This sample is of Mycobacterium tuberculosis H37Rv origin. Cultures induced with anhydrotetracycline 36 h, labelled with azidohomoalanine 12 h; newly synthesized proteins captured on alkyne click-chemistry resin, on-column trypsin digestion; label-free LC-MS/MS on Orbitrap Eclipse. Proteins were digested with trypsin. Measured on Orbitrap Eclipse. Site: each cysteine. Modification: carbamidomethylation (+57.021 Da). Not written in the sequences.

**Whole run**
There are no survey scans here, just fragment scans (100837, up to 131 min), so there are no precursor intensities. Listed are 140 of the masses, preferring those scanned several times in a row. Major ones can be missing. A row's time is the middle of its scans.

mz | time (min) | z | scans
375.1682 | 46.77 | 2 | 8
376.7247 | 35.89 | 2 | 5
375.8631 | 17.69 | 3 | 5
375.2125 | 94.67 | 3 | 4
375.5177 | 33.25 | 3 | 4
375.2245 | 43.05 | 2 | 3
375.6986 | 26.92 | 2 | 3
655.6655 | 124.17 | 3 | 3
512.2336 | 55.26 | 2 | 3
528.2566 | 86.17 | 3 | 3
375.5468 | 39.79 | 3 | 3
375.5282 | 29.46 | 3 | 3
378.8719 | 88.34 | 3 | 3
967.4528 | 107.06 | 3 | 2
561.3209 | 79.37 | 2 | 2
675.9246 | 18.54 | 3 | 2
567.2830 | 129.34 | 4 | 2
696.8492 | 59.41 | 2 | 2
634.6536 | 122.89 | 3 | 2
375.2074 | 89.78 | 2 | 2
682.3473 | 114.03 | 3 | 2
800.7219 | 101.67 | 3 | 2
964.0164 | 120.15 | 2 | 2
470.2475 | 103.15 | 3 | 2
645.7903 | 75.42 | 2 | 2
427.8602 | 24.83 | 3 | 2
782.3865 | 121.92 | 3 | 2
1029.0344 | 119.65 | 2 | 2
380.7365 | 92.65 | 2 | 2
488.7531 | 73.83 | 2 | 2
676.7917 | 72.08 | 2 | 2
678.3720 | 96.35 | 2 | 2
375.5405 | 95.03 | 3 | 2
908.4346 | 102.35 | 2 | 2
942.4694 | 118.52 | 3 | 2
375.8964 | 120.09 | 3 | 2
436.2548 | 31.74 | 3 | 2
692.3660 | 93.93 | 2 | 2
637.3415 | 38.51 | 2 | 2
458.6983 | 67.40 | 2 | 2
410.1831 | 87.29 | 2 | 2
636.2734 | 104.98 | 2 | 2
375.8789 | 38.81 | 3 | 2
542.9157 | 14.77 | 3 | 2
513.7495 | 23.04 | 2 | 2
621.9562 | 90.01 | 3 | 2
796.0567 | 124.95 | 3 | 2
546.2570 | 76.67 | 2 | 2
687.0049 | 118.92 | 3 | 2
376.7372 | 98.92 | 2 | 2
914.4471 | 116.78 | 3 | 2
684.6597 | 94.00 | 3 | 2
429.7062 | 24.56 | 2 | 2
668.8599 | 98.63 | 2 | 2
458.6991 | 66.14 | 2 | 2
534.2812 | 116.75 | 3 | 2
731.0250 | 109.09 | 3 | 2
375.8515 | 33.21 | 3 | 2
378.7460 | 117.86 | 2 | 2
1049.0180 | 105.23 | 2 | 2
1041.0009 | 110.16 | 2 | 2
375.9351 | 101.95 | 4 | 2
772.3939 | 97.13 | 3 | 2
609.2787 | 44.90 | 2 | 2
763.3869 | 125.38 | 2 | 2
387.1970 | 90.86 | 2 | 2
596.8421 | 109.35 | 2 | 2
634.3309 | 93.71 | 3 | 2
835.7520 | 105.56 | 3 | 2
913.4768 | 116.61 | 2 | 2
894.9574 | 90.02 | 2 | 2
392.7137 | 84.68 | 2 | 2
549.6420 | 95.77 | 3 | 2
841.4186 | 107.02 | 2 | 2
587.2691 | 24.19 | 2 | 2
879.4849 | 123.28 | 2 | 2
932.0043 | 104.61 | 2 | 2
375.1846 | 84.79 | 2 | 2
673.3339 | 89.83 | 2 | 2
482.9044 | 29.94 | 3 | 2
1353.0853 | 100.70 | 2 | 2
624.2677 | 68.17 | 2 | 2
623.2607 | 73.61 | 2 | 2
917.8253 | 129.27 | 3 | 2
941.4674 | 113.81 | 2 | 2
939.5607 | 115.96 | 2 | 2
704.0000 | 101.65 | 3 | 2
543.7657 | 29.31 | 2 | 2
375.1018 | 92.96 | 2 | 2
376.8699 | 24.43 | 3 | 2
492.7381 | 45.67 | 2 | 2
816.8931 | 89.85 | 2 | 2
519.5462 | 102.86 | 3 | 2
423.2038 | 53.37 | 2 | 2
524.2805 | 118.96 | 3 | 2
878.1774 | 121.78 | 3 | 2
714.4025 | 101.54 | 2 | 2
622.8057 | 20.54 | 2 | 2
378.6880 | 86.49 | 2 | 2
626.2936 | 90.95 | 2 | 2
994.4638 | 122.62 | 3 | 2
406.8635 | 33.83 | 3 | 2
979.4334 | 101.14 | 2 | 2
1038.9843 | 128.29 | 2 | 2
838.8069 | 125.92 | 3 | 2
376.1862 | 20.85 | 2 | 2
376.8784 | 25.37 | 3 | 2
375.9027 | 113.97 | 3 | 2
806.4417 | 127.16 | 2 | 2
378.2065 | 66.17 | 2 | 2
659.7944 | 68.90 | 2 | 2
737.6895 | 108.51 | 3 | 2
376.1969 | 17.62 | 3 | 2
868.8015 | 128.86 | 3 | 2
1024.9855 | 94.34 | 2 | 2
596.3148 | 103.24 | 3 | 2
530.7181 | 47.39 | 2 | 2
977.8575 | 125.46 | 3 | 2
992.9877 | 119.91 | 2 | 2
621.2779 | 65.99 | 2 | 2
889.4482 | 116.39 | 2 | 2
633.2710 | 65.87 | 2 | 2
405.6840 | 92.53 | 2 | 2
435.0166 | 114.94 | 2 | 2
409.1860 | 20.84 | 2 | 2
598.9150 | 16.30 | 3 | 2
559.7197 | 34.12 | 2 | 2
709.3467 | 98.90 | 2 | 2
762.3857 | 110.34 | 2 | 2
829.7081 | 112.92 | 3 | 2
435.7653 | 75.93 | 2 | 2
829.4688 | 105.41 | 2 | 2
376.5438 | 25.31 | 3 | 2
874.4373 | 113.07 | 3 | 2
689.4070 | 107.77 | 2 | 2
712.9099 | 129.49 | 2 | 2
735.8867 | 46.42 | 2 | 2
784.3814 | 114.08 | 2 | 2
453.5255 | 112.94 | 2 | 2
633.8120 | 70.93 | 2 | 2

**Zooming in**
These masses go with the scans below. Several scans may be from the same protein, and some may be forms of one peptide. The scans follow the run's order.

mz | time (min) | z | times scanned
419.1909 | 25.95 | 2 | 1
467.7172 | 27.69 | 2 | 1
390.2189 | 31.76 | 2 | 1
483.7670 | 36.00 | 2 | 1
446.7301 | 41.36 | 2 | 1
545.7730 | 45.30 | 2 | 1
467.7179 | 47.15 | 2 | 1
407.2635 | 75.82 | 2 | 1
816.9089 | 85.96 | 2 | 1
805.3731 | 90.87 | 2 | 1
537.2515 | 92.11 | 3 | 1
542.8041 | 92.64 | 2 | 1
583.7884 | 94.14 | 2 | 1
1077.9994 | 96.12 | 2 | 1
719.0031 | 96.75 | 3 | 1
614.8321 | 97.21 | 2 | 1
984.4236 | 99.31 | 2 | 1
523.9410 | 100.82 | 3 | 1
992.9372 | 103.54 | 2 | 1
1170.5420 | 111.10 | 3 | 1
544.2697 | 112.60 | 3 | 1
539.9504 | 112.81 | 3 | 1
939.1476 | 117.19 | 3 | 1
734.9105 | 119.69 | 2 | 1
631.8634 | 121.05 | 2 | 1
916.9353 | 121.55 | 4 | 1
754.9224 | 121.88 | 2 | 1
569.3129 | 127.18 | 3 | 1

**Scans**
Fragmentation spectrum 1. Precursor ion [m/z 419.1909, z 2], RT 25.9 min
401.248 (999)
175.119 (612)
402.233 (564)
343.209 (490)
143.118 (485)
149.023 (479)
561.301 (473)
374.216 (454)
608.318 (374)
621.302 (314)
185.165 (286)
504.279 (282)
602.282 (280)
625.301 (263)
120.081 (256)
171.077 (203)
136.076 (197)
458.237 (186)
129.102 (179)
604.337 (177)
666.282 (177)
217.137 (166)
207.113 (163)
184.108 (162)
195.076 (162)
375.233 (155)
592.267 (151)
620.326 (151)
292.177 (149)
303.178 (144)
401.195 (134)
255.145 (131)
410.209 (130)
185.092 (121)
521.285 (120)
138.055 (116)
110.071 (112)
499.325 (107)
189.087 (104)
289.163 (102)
Explained peaks:
* 175.119 = y1
* 343.209 = y3
* 458.237 = y4
* 621.302 = y5
* 255.145 = y2-17
* 189.087 = a2
* 136.076 = Y immonium
Top candidate: TDYDAPR (95%)
Source protein: dUTPase (Rv2699c, I6YA17)

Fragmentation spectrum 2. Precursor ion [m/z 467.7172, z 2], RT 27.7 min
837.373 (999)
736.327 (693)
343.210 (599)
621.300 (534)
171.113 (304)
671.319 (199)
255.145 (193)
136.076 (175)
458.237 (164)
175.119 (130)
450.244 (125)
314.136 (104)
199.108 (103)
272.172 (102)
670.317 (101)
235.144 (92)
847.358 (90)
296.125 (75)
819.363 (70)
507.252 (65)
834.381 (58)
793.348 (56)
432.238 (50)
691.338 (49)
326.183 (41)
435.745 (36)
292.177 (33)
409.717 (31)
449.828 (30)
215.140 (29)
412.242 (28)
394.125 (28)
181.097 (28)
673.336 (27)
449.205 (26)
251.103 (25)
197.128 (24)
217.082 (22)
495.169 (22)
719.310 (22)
Relative to scan 1, this peptide measures about 97.05 Da heavier. Recurring here: that scan's y1, y3, y4 and y5.
Explained peaks:
* 175.119 = y1
* 272.172 = y2
* 343.210 = y3
* 458.237 = y4
* 621.300 = y5
* 736.327 = y6
* 837.373 = y7
* 199.108 = b2
* 314.136 = b3
* 255.145 = y2-17
* 326.183 = y3-17
* 819.363 = y7-18
* 181.097 = b2-18
* 296.125 = b3-18
* 171.113 = a2
* 217.082 = int. TD
* 394.125 = int. DYD
* 495.169 = int. TDYD
* 136.076 = Y immonium
Top candidate: PTDYDAPR (99%)
Source protein: dUTPase (Rv2699c, I6YA17)

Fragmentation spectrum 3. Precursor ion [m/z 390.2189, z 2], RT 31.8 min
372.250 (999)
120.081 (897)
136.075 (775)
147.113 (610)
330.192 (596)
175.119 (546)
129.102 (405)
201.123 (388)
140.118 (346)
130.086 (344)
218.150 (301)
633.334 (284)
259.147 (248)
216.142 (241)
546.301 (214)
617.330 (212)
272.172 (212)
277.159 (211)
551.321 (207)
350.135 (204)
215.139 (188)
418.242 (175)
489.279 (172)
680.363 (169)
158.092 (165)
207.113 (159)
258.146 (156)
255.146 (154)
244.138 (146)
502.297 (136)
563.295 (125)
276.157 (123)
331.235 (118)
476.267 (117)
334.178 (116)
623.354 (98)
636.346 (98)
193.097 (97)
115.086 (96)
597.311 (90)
Explained peaks:
* 147.113 = y1
* 218.150 = y2
* 331.235 = y3
* 551.321 = y5
* 680.363 = y6
* 633.334 = b6
* 129.102 = y1-18
* 130.086 = y1-17
* 201.123 = a2
* 258.146 = a3
* 334.178 = int. GYI
* 350.135 = int. EGY
* 136.075 = Y immonium
Top candidate: VEGYIAK (99%)
Source protein: Probable aldehyde dehydrogenase (Rv0223c, I6X8S7)

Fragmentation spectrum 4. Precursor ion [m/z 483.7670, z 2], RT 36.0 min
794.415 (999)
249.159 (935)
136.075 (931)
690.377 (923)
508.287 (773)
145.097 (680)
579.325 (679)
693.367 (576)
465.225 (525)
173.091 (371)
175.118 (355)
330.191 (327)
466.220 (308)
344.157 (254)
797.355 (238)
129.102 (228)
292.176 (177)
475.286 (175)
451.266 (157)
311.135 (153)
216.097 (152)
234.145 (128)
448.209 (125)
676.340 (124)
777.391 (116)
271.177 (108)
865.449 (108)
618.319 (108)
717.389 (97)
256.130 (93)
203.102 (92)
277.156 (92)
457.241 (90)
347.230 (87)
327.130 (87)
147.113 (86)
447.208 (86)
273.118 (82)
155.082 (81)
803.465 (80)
Explained peaks:
* 147.113 = y1
* 234.145 = y2
* 347.230 = y3
* 475.286 = y5
* 690.377 = y7
* 803.465 = y8
* 277.156 = b2
* 129.102 = y1-18
* 249.159 = a2
* 273.118 = int. SQG
* 344.157 = int. SQGA
* 136.075 = Y immonium
Top candidate: YISQGAISK (99%)
Source protein: Serine protease (Rv1043c, P96358)
Probable second peptide in the scan: TATNAGYLR (2+, m/z 483.75): b2 173.091, y1 175.118, y3 451.266, y4 508.287, y5 579.325, y6 693.367, y7 794.415, y8 865.449

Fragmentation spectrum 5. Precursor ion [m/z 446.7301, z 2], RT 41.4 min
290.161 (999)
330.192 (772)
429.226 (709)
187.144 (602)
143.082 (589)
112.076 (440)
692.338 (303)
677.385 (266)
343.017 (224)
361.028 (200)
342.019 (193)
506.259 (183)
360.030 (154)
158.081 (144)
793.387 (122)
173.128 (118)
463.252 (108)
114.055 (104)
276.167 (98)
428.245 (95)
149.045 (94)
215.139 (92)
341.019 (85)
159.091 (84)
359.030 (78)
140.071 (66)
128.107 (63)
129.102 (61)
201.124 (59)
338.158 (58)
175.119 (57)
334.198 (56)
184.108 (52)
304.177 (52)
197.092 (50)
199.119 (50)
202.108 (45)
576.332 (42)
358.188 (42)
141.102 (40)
Explained peaks:
* 175.119 = y1
* 276.167 = y2
* 506.259 = y4
* 692.338 = y5
* 793.387 = y6
* 201.124 = b2
* 338.158 = y5-17^2
* 173.128 = a2
* 159.091 = W immonium
Top candidate: VTWTETR (90%)
Source protein: Probable aldehyde dehydrogenase (Rv0223c, I6X8S7)

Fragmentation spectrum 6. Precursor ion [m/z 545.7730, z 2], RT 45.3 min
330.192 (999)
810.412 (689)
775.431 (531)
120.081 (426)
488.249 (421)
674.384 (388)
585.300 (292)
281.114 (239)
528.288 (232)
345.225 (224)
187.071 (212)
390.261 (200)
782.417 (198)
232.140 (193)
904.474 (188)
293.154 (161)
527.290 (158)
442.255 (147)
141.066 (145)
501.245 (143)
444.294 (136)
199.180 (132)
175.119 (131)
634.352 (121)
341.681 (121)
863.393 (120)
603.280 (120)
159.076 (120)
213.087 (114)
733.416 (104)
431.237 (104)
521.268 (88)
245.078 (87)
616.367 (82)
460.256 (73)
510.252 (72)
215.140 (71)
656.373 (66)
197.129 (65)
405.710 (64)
Explained peaks:
* 175.119 = y1
* 232.140 = y2
* 345.225 = y3
* 444.294 = y4
* 674.384 = y6
* 775.431 = y7
* 904.474 = y8
* 510.252 = y9^2
* 187.071 = b2
* 656.373 = y6-18
* 501.245 = y9-18^2
* 159.076 = a2
Top candidate: ADETETVLGR (99%)
Source protein: Uncharacterized tRNA/rRNA methyltransferase Rv3579c (Rv3579c, P9WFY5)
Probable second peptide in the scan: TRTEPPQFD (2+, m/z 545.76): y2 281.114, b4 488.249, b5 585.300, y5 603.280, b7 810.412

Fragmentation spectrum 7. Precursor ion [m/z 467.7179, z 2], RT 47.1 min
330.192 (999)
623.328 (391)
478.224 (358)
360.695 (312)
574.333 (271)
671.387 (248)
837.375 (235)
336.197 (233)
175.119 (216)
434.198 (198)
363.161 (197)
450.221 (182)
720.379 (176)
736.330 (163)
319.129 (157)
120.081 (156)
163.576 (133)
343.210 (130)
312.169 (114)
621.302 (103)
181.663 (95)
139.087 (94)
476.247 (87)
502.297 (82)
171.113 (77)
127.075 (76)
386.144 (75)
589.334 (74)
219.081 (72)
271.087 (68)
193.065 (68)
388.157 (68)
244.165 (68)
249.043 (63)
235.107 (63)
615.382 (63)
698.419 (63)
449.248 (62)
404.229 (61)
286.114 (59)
Same precursor as scan 2, but 19 min later. The peaks in common include that scan's y1, y3, y5, y6 and y7.
Explained peaks:
* 175.119 = y1
* 343.210 = y3
* 621.302 = y5
* 736.330 = y6
* 837.375 = y7
* 171.113 = a2
Top candidate: PTDYDAPR (90%)
Source protein: dUTPase (Rv2699c, I6YA17)

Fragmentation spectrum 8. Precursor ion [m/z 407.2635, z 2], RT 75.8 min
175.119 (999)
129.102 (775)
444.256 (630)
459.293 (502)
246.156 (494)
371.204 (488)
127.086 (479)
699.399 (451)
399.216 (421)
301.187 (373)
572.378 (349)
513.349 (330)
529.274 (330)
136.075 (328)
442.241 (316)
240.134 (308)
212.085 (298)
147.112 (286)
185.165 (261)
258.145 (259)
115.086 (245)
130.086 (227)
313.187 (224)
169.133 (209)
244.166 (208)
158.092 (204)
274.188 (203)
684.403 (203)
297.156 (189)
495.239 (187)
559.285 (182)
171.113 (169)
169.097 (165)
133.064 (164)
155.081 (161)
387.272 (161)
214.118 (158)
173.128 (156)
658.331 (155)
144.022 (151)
Explained peaks:
* 147.112 = y1
* 459.293 = y5
* 572.378 = y6
* 129.102 = y1-18
* 130.086 = y1-17
* 115.086 = a2
Top candidate: AAVIAAAVK (90%)
Source protein: Probable aldehyde dehydrogenase (Rv0223c, I6X8S7)
Probable second peptide in the scan: RVDAPTR (2+, m/z 407.73): y1 175.119, b3 371.204, b4 442.241, y4 444.256, y5 559.285

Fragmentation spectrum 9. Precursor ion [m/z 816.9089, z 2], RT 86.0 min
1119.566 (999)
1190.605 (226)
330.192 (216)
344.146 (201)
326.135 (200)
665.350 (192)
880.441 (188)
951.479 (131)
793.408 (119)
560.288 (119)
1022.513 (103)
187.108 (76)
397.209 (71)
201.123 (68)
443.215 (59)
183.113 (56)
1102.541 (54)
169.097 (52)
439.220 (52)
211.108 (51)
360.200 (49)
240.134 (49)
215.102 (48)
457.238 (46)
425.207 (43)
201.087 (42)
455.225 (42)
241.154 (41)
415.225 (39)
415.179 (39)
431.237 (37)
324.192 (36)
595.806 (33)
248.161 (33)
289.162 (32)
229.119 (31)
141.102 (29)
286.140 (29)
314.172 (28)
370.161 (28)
Explained peaks:
* 289.162 = y3
* 360.200 = y4
* 431.237 = y5
* 665.350 = y7
* 793.408 = y9
* 397.209 = y9^2
* 880.441 = y10
* 951.479 = y11
* 1022.513 = y12
* 1119.566 = y13
* 560.288 = y13^2
* 1190.605 = y14
* 595.806 = y14^2
* 229.119 = b2
* 344.146 = b3
* 443.215 = b4
* 1102.541 = y13-17
* 211.108 = b2-18
* 326.135 = b3-18
* 425.207 = b4-18
* 201.123 = a2
* 141.102 = int. AP-28
* 169.097 = int. AP
* 187.108 = int. VD-28
* 215.102 = int. VD
* 240.134 = int. APA
* 286.140 = int. DVA
* 314.172 = int. VDV
* 455.225 = int. PAASGA
Top candidate: EVDVAPAASGAPHAAGGR (99%)
Source protein: Bacterioferritin BfrB (bfrB, P9WNE5)

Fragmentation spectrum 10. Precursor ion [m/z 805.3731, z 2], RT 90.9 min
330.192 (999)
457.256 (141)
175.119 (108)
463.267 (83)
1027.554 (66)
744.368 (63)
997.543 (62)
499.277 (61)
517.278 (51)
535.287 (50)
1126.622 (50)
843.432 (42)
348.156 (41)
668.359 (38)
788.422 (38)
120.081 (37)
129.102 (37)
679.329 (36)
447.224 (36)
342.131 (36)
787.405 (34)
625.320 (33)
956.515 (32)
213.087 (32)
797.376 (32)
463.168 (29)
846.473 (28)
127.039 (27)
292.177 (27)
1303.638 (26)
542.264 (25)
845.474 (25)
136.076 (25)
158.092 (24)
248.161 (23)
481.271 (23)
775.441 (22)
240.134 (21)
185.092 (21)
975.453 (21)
Explained peaks:
* 175.119 = y1
* 845.474 = b8
* 158.092 = y1-17
* 136.076 = Y immonium
Top candidate: RVVAAYANDADECR (60%)
Source protein: Uncharacterized protein (Rv3489, I6YC91), if the peptide is right

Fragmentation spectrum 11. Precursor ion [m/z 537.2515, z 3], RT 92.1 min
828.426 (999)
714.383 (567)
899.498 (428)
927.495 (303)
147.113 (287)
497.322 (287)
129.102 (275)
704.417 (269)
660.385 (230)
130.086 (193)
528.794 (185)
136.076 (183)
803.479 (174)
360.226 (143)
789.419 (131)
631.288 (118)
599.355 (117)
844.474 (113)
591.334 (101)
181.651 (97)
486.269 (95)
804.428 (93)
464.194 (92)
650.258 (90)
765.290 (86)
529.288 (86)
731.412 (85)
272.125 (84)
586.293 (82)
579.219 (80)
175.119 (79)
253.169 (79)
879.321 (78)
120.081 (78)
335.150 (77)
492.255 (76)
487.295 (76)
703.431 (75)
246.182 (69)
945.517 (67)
Explained peaks:
* 175.119 = y1
* 335.150 = y2
* 464.194 = y3
* 579.219 = y4
* 650.258 = y5
* 765.290 = y6
* 879.321 = y7
* 497.322 = b5
* 660.385 = b6
* 731.412 = b7
* 120.081 = b2-17^2
* 828.426 = b8-17
* 703.431 = a7
* 136.076 = Y immonium
Top candidate: RVVAAYANDADECR (99%)
Source protein: Uncharacterized protein (Rv3489, I6YC91)
Probable second peptide in the scan: LRSEIDNVK (2+, m/z 537.30): y1 147.113, y2 246.182, y3 360.226, b4 486.269, b5 599.355, b6 714.383, b8 927.495

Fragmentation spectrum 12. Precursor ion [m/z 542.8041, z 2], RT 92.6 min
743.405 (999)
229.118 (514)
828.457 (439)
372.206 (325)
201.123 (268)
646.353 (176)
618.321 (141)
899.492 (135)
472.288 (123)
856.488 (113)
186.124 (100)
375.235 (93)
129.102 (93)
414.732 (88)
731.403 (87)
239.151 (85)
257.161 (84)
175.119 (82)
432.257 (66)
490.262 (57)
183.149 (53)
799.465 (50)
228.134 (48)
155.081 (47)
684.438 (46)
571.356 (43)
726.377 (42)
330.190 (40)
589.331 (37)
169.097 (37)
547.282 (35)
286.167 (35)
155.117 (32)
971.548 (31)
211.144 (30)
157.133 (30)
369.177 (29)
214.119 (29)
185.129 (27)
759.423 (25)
Explained peaks:
* 175.119 = y1
* 375.235 = y3
* 490.262 = y4
* 589.331 = y5
* 646.353 = y6
* 743.405 = y7
* 372.206 = y7^2
* 856.488 = y8
* 229.118 = b2
* 257.161 = y2-17
* 286.167 = y5-18^2
* 726.377 = y7-17
* 201.123 = a2
* 155.081 = int. PG
* 183.149 = int. IP-28
* 211.144 = int. IP
* 369.177 = int. PGVD
Top candidate: VEIPGVDTVR (99%)
Source protein: Bacterioferritin BfrB (bfrB, P9WNE5)
Probable second peptide in the scan: GKAPIADVTGR (2+, m/z 542.81): b2 186.124, y4 432.257, y5 547.282, y6 618.321, y7 731.403, y8 828.457, y9 899.492

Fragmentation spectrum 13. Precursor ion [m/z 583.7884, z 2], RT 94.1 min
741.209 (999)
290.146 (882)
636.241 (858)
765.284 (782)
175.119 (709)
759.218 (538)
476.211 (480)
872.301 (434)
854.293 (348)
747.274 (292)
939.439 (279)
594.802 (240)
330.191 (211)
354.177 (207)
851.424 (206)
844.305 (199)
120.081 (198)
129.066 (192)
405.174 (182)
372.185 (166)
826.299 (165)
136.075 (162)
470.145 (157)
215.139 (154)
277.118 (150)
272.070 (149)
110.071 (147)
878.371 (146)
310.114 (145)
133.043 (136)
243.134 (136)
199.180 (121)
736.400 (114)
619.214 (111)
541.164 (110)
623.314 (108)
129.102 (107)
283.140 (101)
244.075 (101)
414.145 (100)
Explained peaks:
* 175.119 = y1
* 623.314 = y5
* 736.400 = y6
* 851.424 = y7
* 136.075 = Y immonium
Top candidate: DSLDIEGYVR (90%)
Source protein: Uncharacterized protein Rv0501 (Rv0501, P9WKT3)
Probable second peptide in the scan: ECCHGDLLECADDR (3+, m/z 583.89): y2 290.146, y3 405.174, y4 476.211, y5 636.241, b6 759.218, y6 765.284, b7 872.301, y7 878.371

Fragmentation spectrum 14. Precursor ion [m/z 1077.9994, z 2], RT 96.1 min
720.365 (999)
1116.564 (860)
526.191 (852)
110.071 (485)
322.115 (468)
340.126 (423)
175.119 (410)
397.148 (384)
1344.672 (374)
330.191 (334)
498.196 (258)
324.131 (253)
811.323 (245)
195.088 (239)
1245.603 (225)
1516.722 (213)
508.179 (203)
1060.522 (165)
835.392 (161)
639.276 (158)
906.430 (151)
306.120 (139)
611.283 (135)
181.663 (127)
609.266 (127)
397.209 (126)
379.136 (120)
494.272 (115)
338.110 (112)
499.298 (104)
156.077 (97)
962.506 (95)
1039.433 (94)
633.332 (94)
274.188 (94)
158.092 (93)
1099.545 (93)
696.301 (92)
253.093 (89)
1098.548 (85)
Explained peaks:
* 175.119 = y1
* 633.332 = y6
* 720.365 = y7
* 835.392 = y8
* 906.430 = y9
* 1116.564 = y11
* 1245.603 = y12
* 1344.672 = y13
* 1516.722 = y15
* 340.126 = b3
* 397.148 = b4
* 526.191 = b5
* 639.276 = b6
* 696.301 = b7
* 811.323 = b8
* 1039.433 = b10
* 158.092 = y1-17
* 1098.548 = y11-18
* 1099.545 = y11-17
* 322.115 = b3-18
* 379.136 = b4-18
* 508.179 = b5-18
* 498.196 = a5
* 611.283 = a6
* 195.088 = int. HG
* 253.093 = int. DH
* 306.120 = int. HGE-18
* 324.131 = int. HGE
* 397.209 = int. PLAD
* 110.071 = H immonium
Top candidate: SDHGEIGDVEPLADSTASQAR (99%)
Source protein: Uncharacterized protein (Rv3489, I6YC91)

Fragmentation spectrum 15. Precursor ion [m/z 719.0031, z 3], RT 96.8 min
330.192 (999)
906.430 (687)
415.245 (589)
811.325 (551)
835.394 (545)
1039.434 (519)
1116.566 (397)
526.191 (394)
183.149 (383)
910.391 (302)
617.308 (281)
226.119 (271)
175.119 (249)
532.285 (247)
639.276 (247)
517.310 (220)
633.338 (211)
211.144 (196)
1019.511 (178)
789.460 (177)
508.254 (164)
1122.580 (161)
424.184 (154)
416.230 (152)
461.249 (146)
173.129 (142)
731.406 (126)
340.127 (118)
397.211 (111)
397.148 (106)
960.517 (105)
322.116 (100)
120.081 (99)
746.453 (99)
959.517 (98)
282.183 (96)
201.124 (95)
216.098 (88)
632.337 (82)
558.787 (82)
The same neutral mass as scan 14, at another charge. Shared peaks include scan 14's b6, b8, b10, y1, y6, y8, y9 and y11.
Explained peaks:
* 175.119 = y1
* 461.249 = y4
* 532.285 = y5
* 633.338 = y6
* 835.394 = y8
* 906.430 = y9
* 1019.511 = y10
* 1116.566 = y11
* 558.787 = y11^2
* 340.127 = b3
* 397.148 = b4
* 526.191 = b5
* 639.276 = b6
* 811.325 = b8
* 910.391 = b9
* 1039.434 = b10
* 322.116 = b3-18
* 183.149 = int. PL-28
* 211.144 = int. PL
* 216.098 = int. SQ
* 282.183 = int. PLA
* 397.211 = int. PLAD
Top candidate: SDHGEIGDVEPLADSTASQAR (99%)
Source protein: Uncharacterized protein (Rv3489, I6YC91)
Probable second peptide in the scan: VSQYDIVDVRDK (2+, m/z 718.87): y4 517.310, y5 632.337, y6 731.406, y8 959.517, y9 1122.580

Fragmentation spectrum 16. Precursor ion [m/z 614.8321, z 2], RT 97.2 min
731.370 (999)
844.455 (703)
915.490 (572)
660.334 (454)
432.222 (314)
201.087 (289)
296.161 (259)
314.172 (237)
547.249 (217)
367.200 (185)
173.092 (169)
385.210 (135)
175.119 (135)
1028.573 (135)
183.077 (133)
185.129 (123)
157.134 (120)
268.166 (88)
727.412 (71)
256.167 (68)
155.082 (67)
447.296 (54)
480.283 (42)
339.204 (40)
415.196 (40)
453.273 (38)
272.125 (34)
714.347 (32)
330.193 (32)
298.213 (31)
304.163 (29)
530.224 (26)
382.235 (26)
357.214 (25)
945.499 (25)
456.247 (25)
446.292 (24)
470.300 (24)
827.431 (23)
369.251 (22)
Explained peaks:
* 175.119 = y1
* 304.163 = y2
* 432.222 = y3
* 547.249 = y4
* 660.334 = y5
* 731.370 = y6
* 844.455 = y7
* 915.490 = y8
* 1028.573 = y9
* 201.087 = b2
* 314.172 = b3
* 385.210 = b4
* 415.196 = y3-17
* 530.224 = y4-17
* 714.347 = y6-17
* 827.431 = y7-17
* 183.077 = b2-18
* 296.161 = b3-18
* 367.200 = b4-18
* 480.283 = b5-18
* 173.092 = a2
* 357.214 = a4
* 157.134 = int. AL-28
* 185.129 = int. AL
* 256.167 = int. ALA
* 298.213 = int. LAL
* 369.251 = int. ALAL
Top candidate: EALALALDQER (99%)
Source protein: Bacterioferritin BfrB (bfrB, P9WNE5)

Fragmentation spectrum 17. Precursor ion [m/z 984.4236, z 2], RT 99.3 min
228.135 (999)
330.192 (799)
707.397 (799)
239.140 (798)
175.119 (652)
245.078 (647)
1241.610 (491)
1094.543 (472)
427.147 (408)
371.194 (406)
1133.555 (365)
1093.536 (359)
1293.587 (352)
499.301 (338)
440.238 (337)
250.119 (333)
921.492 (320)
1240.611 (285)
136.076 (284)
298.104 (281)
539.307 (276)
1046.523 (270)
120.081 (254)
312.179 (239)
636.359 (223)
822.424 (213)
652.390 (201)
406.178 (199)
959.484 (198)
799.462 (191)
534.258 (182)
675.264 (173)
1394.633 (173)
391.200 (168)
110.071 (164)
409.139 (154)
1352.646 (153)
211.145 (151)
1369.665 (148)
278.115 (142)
Explained peaks:
* 175.119 = y1
* 312.179 = y2
* 440.238 = y3
* 539.307 = y4
* 652.390 = y5
* 799.462 = y6
* 959.484 = y7
* 1046.523 = y8
* 1133.555 = y9
* 1293.587 = y10
* 1394.633 = y11
* 298.104 = b3
* 427.147 = b4
* 675.264 = b6
* 409.139 = b4-18
* 110.071 = H immonium
* 120.081 = F immonium
Top candidate: [-17.0265]-QADEFTCSSCFLVQHR (99%)
Source protein: dUTPase (Rv2699c, I6YA17)

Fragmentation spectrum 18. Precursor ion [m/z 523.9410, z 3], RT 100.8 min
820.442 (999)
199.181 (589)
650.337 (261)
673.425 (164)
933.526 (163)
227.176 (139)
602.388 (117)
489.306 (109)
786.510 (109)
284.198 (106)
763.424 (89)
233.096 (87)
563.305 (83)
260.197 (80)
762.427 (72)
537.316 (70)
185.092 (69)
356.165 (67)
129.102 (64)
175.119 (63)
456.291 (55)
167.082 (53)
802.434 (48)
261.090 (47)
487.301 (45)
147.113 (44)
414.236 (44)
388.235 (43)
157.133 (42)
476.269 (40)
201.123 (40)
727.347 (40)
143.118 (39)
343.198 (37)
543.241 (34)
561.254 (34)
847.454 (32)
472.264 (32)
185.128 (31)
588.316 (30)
Explained peaks:
* 175.119 = y1
* 388.235 = y4
* 487.301 = y5
* 727.347 = b8
Top candidate: VPMAAAADVDAAVAAAR (90%)
Source protein: Probable aldehyde dehydrogenase (Rv0223c, I6X8S7)
Probable second peptide in the scan: LLGLSSSELK (2+, m/z 523.81): y1 147.113, b2 227.176, y2 260.197, b3 284.198, y4 476.269, y5 563.305, y6 650.337, y7 763.424, y8 820.442, y9 933.526

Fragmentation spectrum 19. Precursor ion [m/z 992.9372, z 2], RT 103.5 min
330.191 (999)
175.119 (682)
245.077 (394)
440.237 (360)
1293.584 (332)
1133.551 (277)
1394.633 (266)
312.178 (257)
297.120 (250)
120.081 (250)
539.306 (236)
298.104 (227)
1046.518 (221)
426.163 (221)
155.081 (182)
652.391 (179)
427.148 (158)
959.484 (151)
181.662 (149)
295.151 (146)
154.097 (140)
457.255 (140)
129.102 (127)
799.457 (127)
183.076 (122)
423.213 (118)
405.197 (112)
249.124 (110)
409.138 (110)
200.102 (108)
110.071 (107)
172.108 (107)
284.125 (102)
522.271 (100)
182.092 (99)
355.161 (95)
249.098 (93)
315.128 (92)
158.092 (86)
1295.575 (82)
Against scan 17, this peptide measures about 17.03 Da heavier. Shared peaks include that scan's y4, y5, y6, y7, y8, y9, y10 and y11. Moved by the same mass: scan 17's b3 to 315.128.
Explained peaks:
* 175.119 = y1
* 312.178 = y2
* 440.237 = y3
* 539.306 = y4
* 652.391 = y5
* 799.457 = y6
* 959.484 = y7
* 1046.518 = y8
* 1133.551 = y9
* 1293.584 = y10
* 1394.633 = y11
* 200.102 = b2
* 315.128 = b3
* 158.092 = y1-17
* 295.151 = y2-17
* 423.213 = y3-17
* 522.271 = y4-17
* 182.092 = b2-18
* 183.076 = b2-17
* 297.120 = b3-18
* 298.104 = b3-17
* 426.163 = b4-18
* 427.148 = b4-17
* 172.108 = a2
* 245.077 = int. DE
* 249.124 = int. FT
* 110.071 = H immonium
* 120.081 = F immonium
Top candidate: QADEFTCSSCFLVQHR (99%)
Source protein: dUTPase (Rv2699c, I6YA17)

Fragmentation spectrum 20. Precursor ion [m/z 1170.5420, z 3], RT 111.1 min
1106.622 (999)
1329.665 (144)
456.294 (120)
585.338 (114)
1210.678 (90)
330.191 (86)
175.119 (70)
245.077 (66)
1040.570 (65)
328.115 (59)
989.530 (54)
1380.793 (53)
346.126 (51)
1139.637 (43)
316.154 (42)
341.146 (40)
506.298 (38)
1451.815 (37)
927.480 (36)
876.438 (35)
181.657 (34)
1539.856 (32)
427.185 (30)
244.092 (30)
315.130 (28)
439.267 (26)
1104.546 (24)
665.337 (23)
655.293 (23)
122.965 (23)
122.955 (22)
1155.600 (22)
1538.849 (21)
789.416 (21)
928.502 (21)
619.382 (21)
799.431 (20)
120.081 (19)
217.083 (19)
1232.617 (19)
Explained peaks:
* 175.119 = y1
* 789.416 = y7
* 876.438 = y8
* 989.530 = y9
* 1104.546 = y10
* 1232.617 = y12
* 1329.665 = y13
* 665.337 = y13^2
* 244.092 = b2
* 315.130 = b3
* 456.294 = y4-18
* 585.338 = y5-18
* 328.115 = int. ESE-18
* 341.146 = int. PGAD
* 346.126 = int. ESE
* 120.081 = F immonium
Top candidate: NEAASAVVDVDESESAESFELPGADLSGEELSVR as its M+1 isotope (90%)
Source protein: dUTPase (Rv2699c, I6YA17)

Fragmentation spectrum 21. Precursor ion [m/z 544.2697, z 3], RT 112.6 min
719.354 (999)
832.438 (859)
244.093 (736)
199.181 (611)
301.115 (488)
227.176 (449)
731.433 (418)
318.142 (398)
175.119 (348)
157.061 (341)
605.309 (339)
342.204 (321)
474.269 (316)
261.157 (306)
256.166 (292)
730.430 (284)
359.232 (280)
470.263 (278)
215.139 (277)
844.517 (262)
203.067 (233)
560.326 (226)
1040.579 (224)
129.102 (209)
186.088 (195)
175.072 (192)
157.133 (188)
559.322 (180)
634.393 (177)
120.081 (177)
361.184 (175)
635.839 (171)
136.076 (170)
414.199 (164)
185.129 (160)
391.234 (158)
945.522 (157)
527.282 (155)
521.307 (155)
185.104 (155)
Explained peaks:
* 261.157 = y3
* 521.307 = y5
* 634.393 = y6
* 1040.579 = y9
* 635.839 = y11^2
* 203.067 = b2
* 129.102 = y1-18
* 175.072 = a2
* 120.081 = F immonium
* 136.076 = Y immonium
Top candidate: SDSATEYDKLFIGGK (90%)
Source protein: Probable aldehyde dehydrogenase (Rv0223c, I6X8S7)
Probable second peptide in the scan: AAILNMIADR (2+, m/z 544.30): y1 175.119, b3 256.166, y3 361.184, y4 474.269, y5 605.309, y6 719.354, y7 832.438, y8 945.522

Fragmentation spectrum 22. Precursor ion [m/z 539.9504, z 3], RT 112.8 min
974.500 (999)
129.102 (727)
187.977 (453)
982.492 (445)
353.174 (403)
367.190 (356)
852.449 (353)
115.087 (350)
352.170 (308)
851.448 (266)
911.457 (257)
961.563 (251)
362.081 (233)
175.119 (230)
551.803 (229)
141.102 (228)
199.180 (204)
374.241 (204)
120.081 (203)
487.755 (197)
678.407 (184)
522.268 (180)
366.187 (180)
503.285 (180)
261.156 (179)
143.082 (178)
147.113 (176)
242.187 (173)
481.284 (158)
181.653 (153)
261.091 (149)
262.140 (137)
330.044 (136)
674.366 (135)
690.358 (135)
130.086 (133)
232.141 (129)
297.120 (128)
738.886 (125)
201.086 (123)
Explained peaks:
* 147.113 = y1
* 261.156 = y3
* 374.241 = y4
* 503.285 = y5
* 974.500 = y9
* 487.755 = y9^2
* 551.803 = y10^2
* 143.082 = b2
* 129.102 = y1-18
* 130.086 = y1-17
* 115.087 = a2
Top candidate: AAEMLKPCTLELGGK (99%)
Source protein: Probable aldehyde dehydrogenase (Rv0223c, I6X8S7)

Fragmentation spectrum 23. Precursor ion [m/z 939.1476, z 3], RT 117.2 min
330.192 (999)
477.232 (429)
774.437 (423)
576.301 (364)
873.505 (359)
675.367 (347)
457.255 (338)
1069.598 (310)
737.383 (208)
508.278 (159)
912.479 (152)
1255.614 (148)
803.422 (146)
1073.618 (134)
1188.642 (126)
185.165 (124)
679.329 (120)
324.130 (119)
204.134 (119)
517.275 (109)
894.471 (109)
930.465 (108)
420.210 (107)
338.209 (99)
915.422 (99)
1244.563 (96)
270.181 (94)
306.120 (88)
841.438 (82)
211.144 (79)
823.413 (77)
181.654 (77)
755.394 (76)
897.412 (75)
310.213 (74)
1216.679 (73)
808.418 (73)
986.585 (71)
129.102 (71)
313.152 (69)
Explained peaks:
* 204.134 = y2
* 420.210 = y4
* 477.232 = y5
* 576.301 = y6
* 675.367 = y7
* 774.437 = y8
* 873.505 = y9
* 986.585 = y10
* 1073.618 = y11
* 1188.642 = y12
* 270.181 = b3
* 841.438 = b10
* 912.479 = b11
* 1255.614 = b14
* 129.102 = y1-18
* 894.471 = b11-18
* 185.165 = a2
Top candidate: VIGLDAGGGTALDDVDGTDSLVVVVGSEGK (90%)
Source protein: Uncharacterized tRNA/rRNA methyltransferase Rv3579c (Rv3579c, P9WFY5)

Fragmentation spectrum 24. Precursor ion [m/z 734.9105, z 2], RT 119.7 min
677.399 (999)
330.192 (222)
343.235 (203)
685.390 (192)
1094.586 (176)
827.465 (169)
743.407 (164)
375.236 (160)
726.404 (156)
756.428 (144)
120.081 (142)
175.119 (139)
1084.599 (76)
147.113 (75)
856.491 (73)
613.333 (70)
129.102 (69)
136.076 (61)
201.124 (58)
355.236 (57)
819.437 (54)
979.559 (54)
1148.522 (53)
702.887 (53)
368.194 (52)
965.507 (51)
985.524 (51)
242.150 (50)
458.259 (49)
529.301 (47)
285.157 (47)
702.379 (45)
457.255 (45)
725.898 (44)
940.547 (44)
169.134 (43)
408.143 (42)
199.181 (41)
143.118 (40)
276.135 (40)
Against scan 12, this peptide measures about 384.21 Da heavier. Shared peaks include scan 12's y1, y3, y7 and y8. Shifted by that mass: that scan's b2 to 613.333 (b5 here).
Explained peaks:
* 175.119 = y1
* 375.236 = y3
* 743.407 = y7
* 856.491 = y8
* 985.524 = y9
* 1084.599 = y10
* 677.399 = y12^2
* 613.333 = b5
* 979.559 = b9
* 1094.586 = b10
* 368.194 = b3-17
* 201.124 = a2
* 725.898 = precursor-18^2
Top candidate: DLRVEIPGVDTVR (99%)
Source protein: Bacterioferritin BfrB (bfrB, P9WNE5)

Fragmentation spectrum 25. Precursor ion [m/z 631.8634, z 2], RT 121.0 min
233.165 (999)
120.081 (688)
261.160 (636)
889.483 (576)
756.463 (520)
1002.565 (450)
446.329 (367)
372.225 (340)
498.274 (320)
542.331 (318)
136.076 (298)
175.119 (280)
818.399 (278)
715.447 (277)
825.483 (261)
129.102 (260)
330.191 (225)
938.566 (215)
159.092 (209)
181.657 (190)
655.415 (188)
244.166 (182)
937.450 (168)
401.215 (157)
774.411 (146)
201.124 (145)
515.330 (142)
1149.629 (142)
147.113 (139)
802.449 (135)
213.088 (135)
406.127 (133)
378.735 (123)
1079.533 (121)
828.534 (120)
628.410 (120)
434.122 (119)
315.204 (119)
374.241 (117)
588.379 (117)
Explained peaks:
* 147.113 = y1
* 315.204 = y3
* 372.225 = y4
* 542.331 = y6
* 655.415 = y7
* 802.449 = y8
* 889.483 = y9
* 1002.565 = y10
* 1149.629 = y11
* 261.160 = b2
* 374.241 = b3
* 129.102 = y1-18
* 201.124 = y2-17
* 825.483 = y9-64
* 938.566 = y10-64
* 233.165 = a2
* 120.081 = F immonium
Top candidate: IFLSM[+15.9949]LGIGPAK (99%)
Source protein: Uncharacterized protein (Rv3489, I6YC91)

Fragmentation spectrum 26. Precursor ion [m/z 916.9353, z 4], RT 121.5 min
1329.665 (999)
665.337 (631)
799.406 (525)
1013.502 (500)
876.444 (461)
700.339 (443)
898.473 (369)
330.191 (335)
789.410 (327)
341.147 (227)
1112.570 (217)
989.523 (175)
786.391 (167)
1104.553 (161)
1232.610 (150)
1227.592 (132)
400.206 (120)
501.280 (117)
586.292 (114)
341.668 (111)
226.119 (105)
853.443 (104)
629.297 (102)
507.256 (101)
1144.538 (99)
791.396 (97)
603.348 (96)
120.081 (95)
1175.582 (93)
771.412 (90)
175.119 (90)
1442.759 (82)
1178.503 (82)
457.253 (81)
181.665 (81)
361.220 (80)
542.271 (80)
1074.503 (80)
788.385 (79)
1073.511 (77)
Explained peaks:
* 175.119 = y1
* 361.220 = y3
* 603.348 = y5
* 789.410 = y7
* 876.444 = y8
* 989.523 = y9
* 1104.553 = y10
* 1175.582 = y11
* 1232.610 = y12
* 1329.665 = y13
* 665.337 = y13^2
* 1442.759 = y14
* 786.391 = y15^2
* 542.271 = b5
* 629.297 = b6
* 700.339 = b7
* 799.406 = b8
* 400.206 = b8^2
* 898.473 = b9
* 1013.502 = b10
* 507.256 = b10^2
* 1112.570 = b11
* 1227.592 = b12
* 341.668 = b7-18^2
* 771.412 = a8
* 226.119 = int. PGA
* 341.147 = int. PGAD
* 120.081 = F immonium
Top candidate: RNEAASAVVDVDESESAESFELPGADLSGEELSVR (99%)
Source protein: dUTPase (Rv2699c, I6YA17)

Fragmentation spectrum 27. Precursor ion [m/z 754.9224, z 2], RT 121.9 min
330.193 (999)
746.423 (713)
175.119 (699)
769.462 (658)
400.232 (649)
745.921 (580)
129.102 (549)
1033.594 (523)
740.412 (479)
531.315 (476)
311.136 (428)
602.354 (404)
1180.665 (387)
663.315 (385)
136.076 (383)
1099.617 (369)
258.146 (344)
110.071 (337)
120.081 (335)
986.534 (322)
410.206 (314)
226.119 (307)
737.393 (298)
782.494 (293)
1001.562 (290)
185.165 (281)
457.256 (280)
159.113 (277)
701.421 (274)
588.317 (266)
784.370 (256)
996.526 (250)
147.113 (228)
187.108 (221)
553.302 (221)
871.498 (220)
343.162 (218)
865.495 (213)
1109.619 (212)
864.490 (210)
Explained peaks:
* 175.119 = y1
* 400.232 = y3
* 782.494 = y7
* 1033.594 = y10
* 1180.665 = y11
* 187.108 = b2
* 258.146 = b3
* 784.370 = b9
* 996.526 = b11
* 1109.619 = b12
* 159.113 = a2
* 745.921 = precursor-18^2
* 110.071 = H immonium
* 120.081 = F immonium
* 746.423 = precursor-18^2 M+1
Top candidate: SVAAFGGHGVLIPQR (99%)
Source protein: Uncharacterized tRNA/rRNA methyltransferase Rv3579c (Rv3579c, P9WFY5)
Probable second peptide in the scan: IACGQSIPAIAAELYVAPSTVK (3+, m/z 753.74): y1 147.113, y5 531.315, y6 602.354, y7 701.421, y8 864.490

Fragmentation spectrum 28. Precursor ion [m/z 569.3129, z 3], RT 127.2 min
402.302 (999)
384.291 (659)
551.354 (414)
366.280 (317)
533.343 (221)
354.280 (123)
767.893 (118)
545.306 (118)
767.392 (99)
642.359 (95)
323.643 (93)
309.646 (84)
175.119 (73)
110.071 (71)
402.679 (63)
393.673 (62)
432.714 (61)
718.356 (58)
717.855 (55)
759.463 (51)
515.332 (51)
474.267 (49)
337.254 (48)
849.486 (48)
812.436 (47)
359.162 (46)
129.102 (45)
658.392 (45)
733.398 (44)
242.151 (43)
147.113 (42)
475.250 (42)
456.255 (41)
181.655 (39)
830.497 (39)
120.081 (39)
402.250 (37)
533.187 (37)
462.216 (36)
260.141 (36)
Explained peaks:
* 175.119 = y1
* 545.306 = y5
* 658.392 = y6
* 242.151 = b2
* 110.071 = H immonium
Top candidate: LQLLHEQDALGALER (90%)
Source protein: Uncharacterized protein Rv0501 (Rv0501, P9WKT3)

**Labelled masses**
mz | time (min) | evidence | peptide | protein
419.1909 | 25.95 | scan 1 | TDYDAPR | dUTPase (I6YA17)
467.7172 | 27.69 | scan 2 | PTDYDAPR | dUTPase (I6YA17)
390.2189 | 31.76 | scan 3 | VEGYIAK | Probable aldehyde dehydrogenase (I6X8S7)
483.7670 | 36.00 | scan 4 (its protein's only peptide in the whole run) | YISQGAISK | Serine protease (P96358) (rests on one peptide)
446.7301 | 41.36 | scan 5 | VTWTETR | Probable aldehyde dehydrogenase (I6X8S7)
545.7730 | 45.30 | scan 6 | ADETETVLGR | Rv3579c
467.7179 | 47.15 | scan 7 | PTDYDAPR | dUTPase (I6YA17)
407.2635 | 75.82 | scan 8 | AAVIAAAVK | Probable aldehyde dehydrogenase (I6X8S7)
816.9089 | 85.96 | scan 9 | EVDVAPAASGAPHAAGGR | bfrB
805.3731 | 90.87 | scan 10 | RVVAAYANDADECR (uncertain) | Uncharacterized protein (I6YC91), if the peptide is right
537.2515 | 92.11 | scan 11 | RVVAAYANDADECR | Uncharacterized protein (I6YC91)
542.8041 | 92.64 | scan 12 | VEIPGVDTVR | bfrB
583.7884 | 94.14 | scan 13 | DSLDIEGYVR | Rv0501
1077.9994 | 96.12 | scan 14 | SDHGEIGDVEPLADSTASQAR | Uncharacterized protein (I6YC91)
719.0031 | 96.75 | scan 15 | SDHGEIGDVEPLADSTASQAR | Uncharacterized protein (I6YC91)
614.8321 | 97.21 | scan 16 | EALALALDQER | bfrB
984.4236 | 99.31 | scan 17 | [-17.0265]-QADEFTCSSCFLVQHR | dUTPase (I6YA17)
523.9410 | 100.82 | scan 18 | VPMAAAADVDAAVAAAR | Probable aldehyde dehydrogenase (I6X8S7)
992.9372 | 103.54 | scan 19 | QADEFTCSSCFLVQHR | dUTPase (I6YA17)
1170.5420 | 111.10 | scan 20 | NEAASAVVDVDESESAESFELPGADLSGEELSVR as its M+1 isotope | dUTPase (I6YA17)
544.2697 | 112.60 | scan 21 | SDSATEYDKLFIGGK | Probable aldehyde dehydrogenase (I6X8S7)
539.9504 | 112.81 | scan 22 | AAEMLKPCTLELGGK | Probable aldehyde dehydrogenase (I6X8S7)
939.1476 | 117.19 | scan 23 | VIGLDAGGGTALDDVDGTDSLVVVVGSEGK | Rv3579c
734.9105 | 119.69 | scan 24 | DLRVEIPGVDTVR | bfrB
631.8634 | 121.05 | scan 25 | IFLSM[+15.9949]LGIGPAK | Uncharacterized protein (I6YC91)
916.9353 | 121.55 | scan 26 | RNEAASAVVDVDESESAESFELPGADLSGEELSVR | dUTPase (I6YA17)
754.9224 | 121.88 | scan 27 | SVAAFGGHGVLIPQR | Rv3579c
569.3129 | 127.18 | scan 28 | LQLLHEQDALGALER | Rv0501

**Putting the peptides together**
- Scans 1, 2, 7, 17, 19, 20 and 26: 5 peptides of dUTPase (Rv2699c, I6YA17). These scans cover residues 2-9, 28-62 and 67-82 of its 100 residues.
- Scans 3, 5, 8, 18, 21 and 22: 6 peptides of Probable aldehyde dehydrogenase (Rv0223c, I6X8S7). These scans cover residues 2-16, 40-56, 73-81, 127-133, 244-258 and 339-345 of its 487 residues.
- Scans 6, 23 and 27: 3 peptides of Uncharacterized tRNA/rRNA methyltransferase Rv3579c (Rv3579c, P9WFY5). These scans cover residues 64-73, 180-194 and 236-265 of its 322 residues.
- Scans 9, 12, 16 and 24: 4 peptides of Bacterioferritin BfrB (bfrB, P9WNE5). These scans cover residues 70-82, 90-100 and 163-180 of its 181 residues.
- Scans 11, 14, 15 and 25: 3 peptides of Uncharacterized protein (Rv3489, I6YC91). These scans cover residues 5-51 of its 54 residues. Scan 10 may belong here too.
- Scans 13 and 28: 2 peptides of Uncharacterized protein Rv0501 (Rv0501, P9WKT3). These scans cover residues 173-182 and 229-243 of its 376 residues.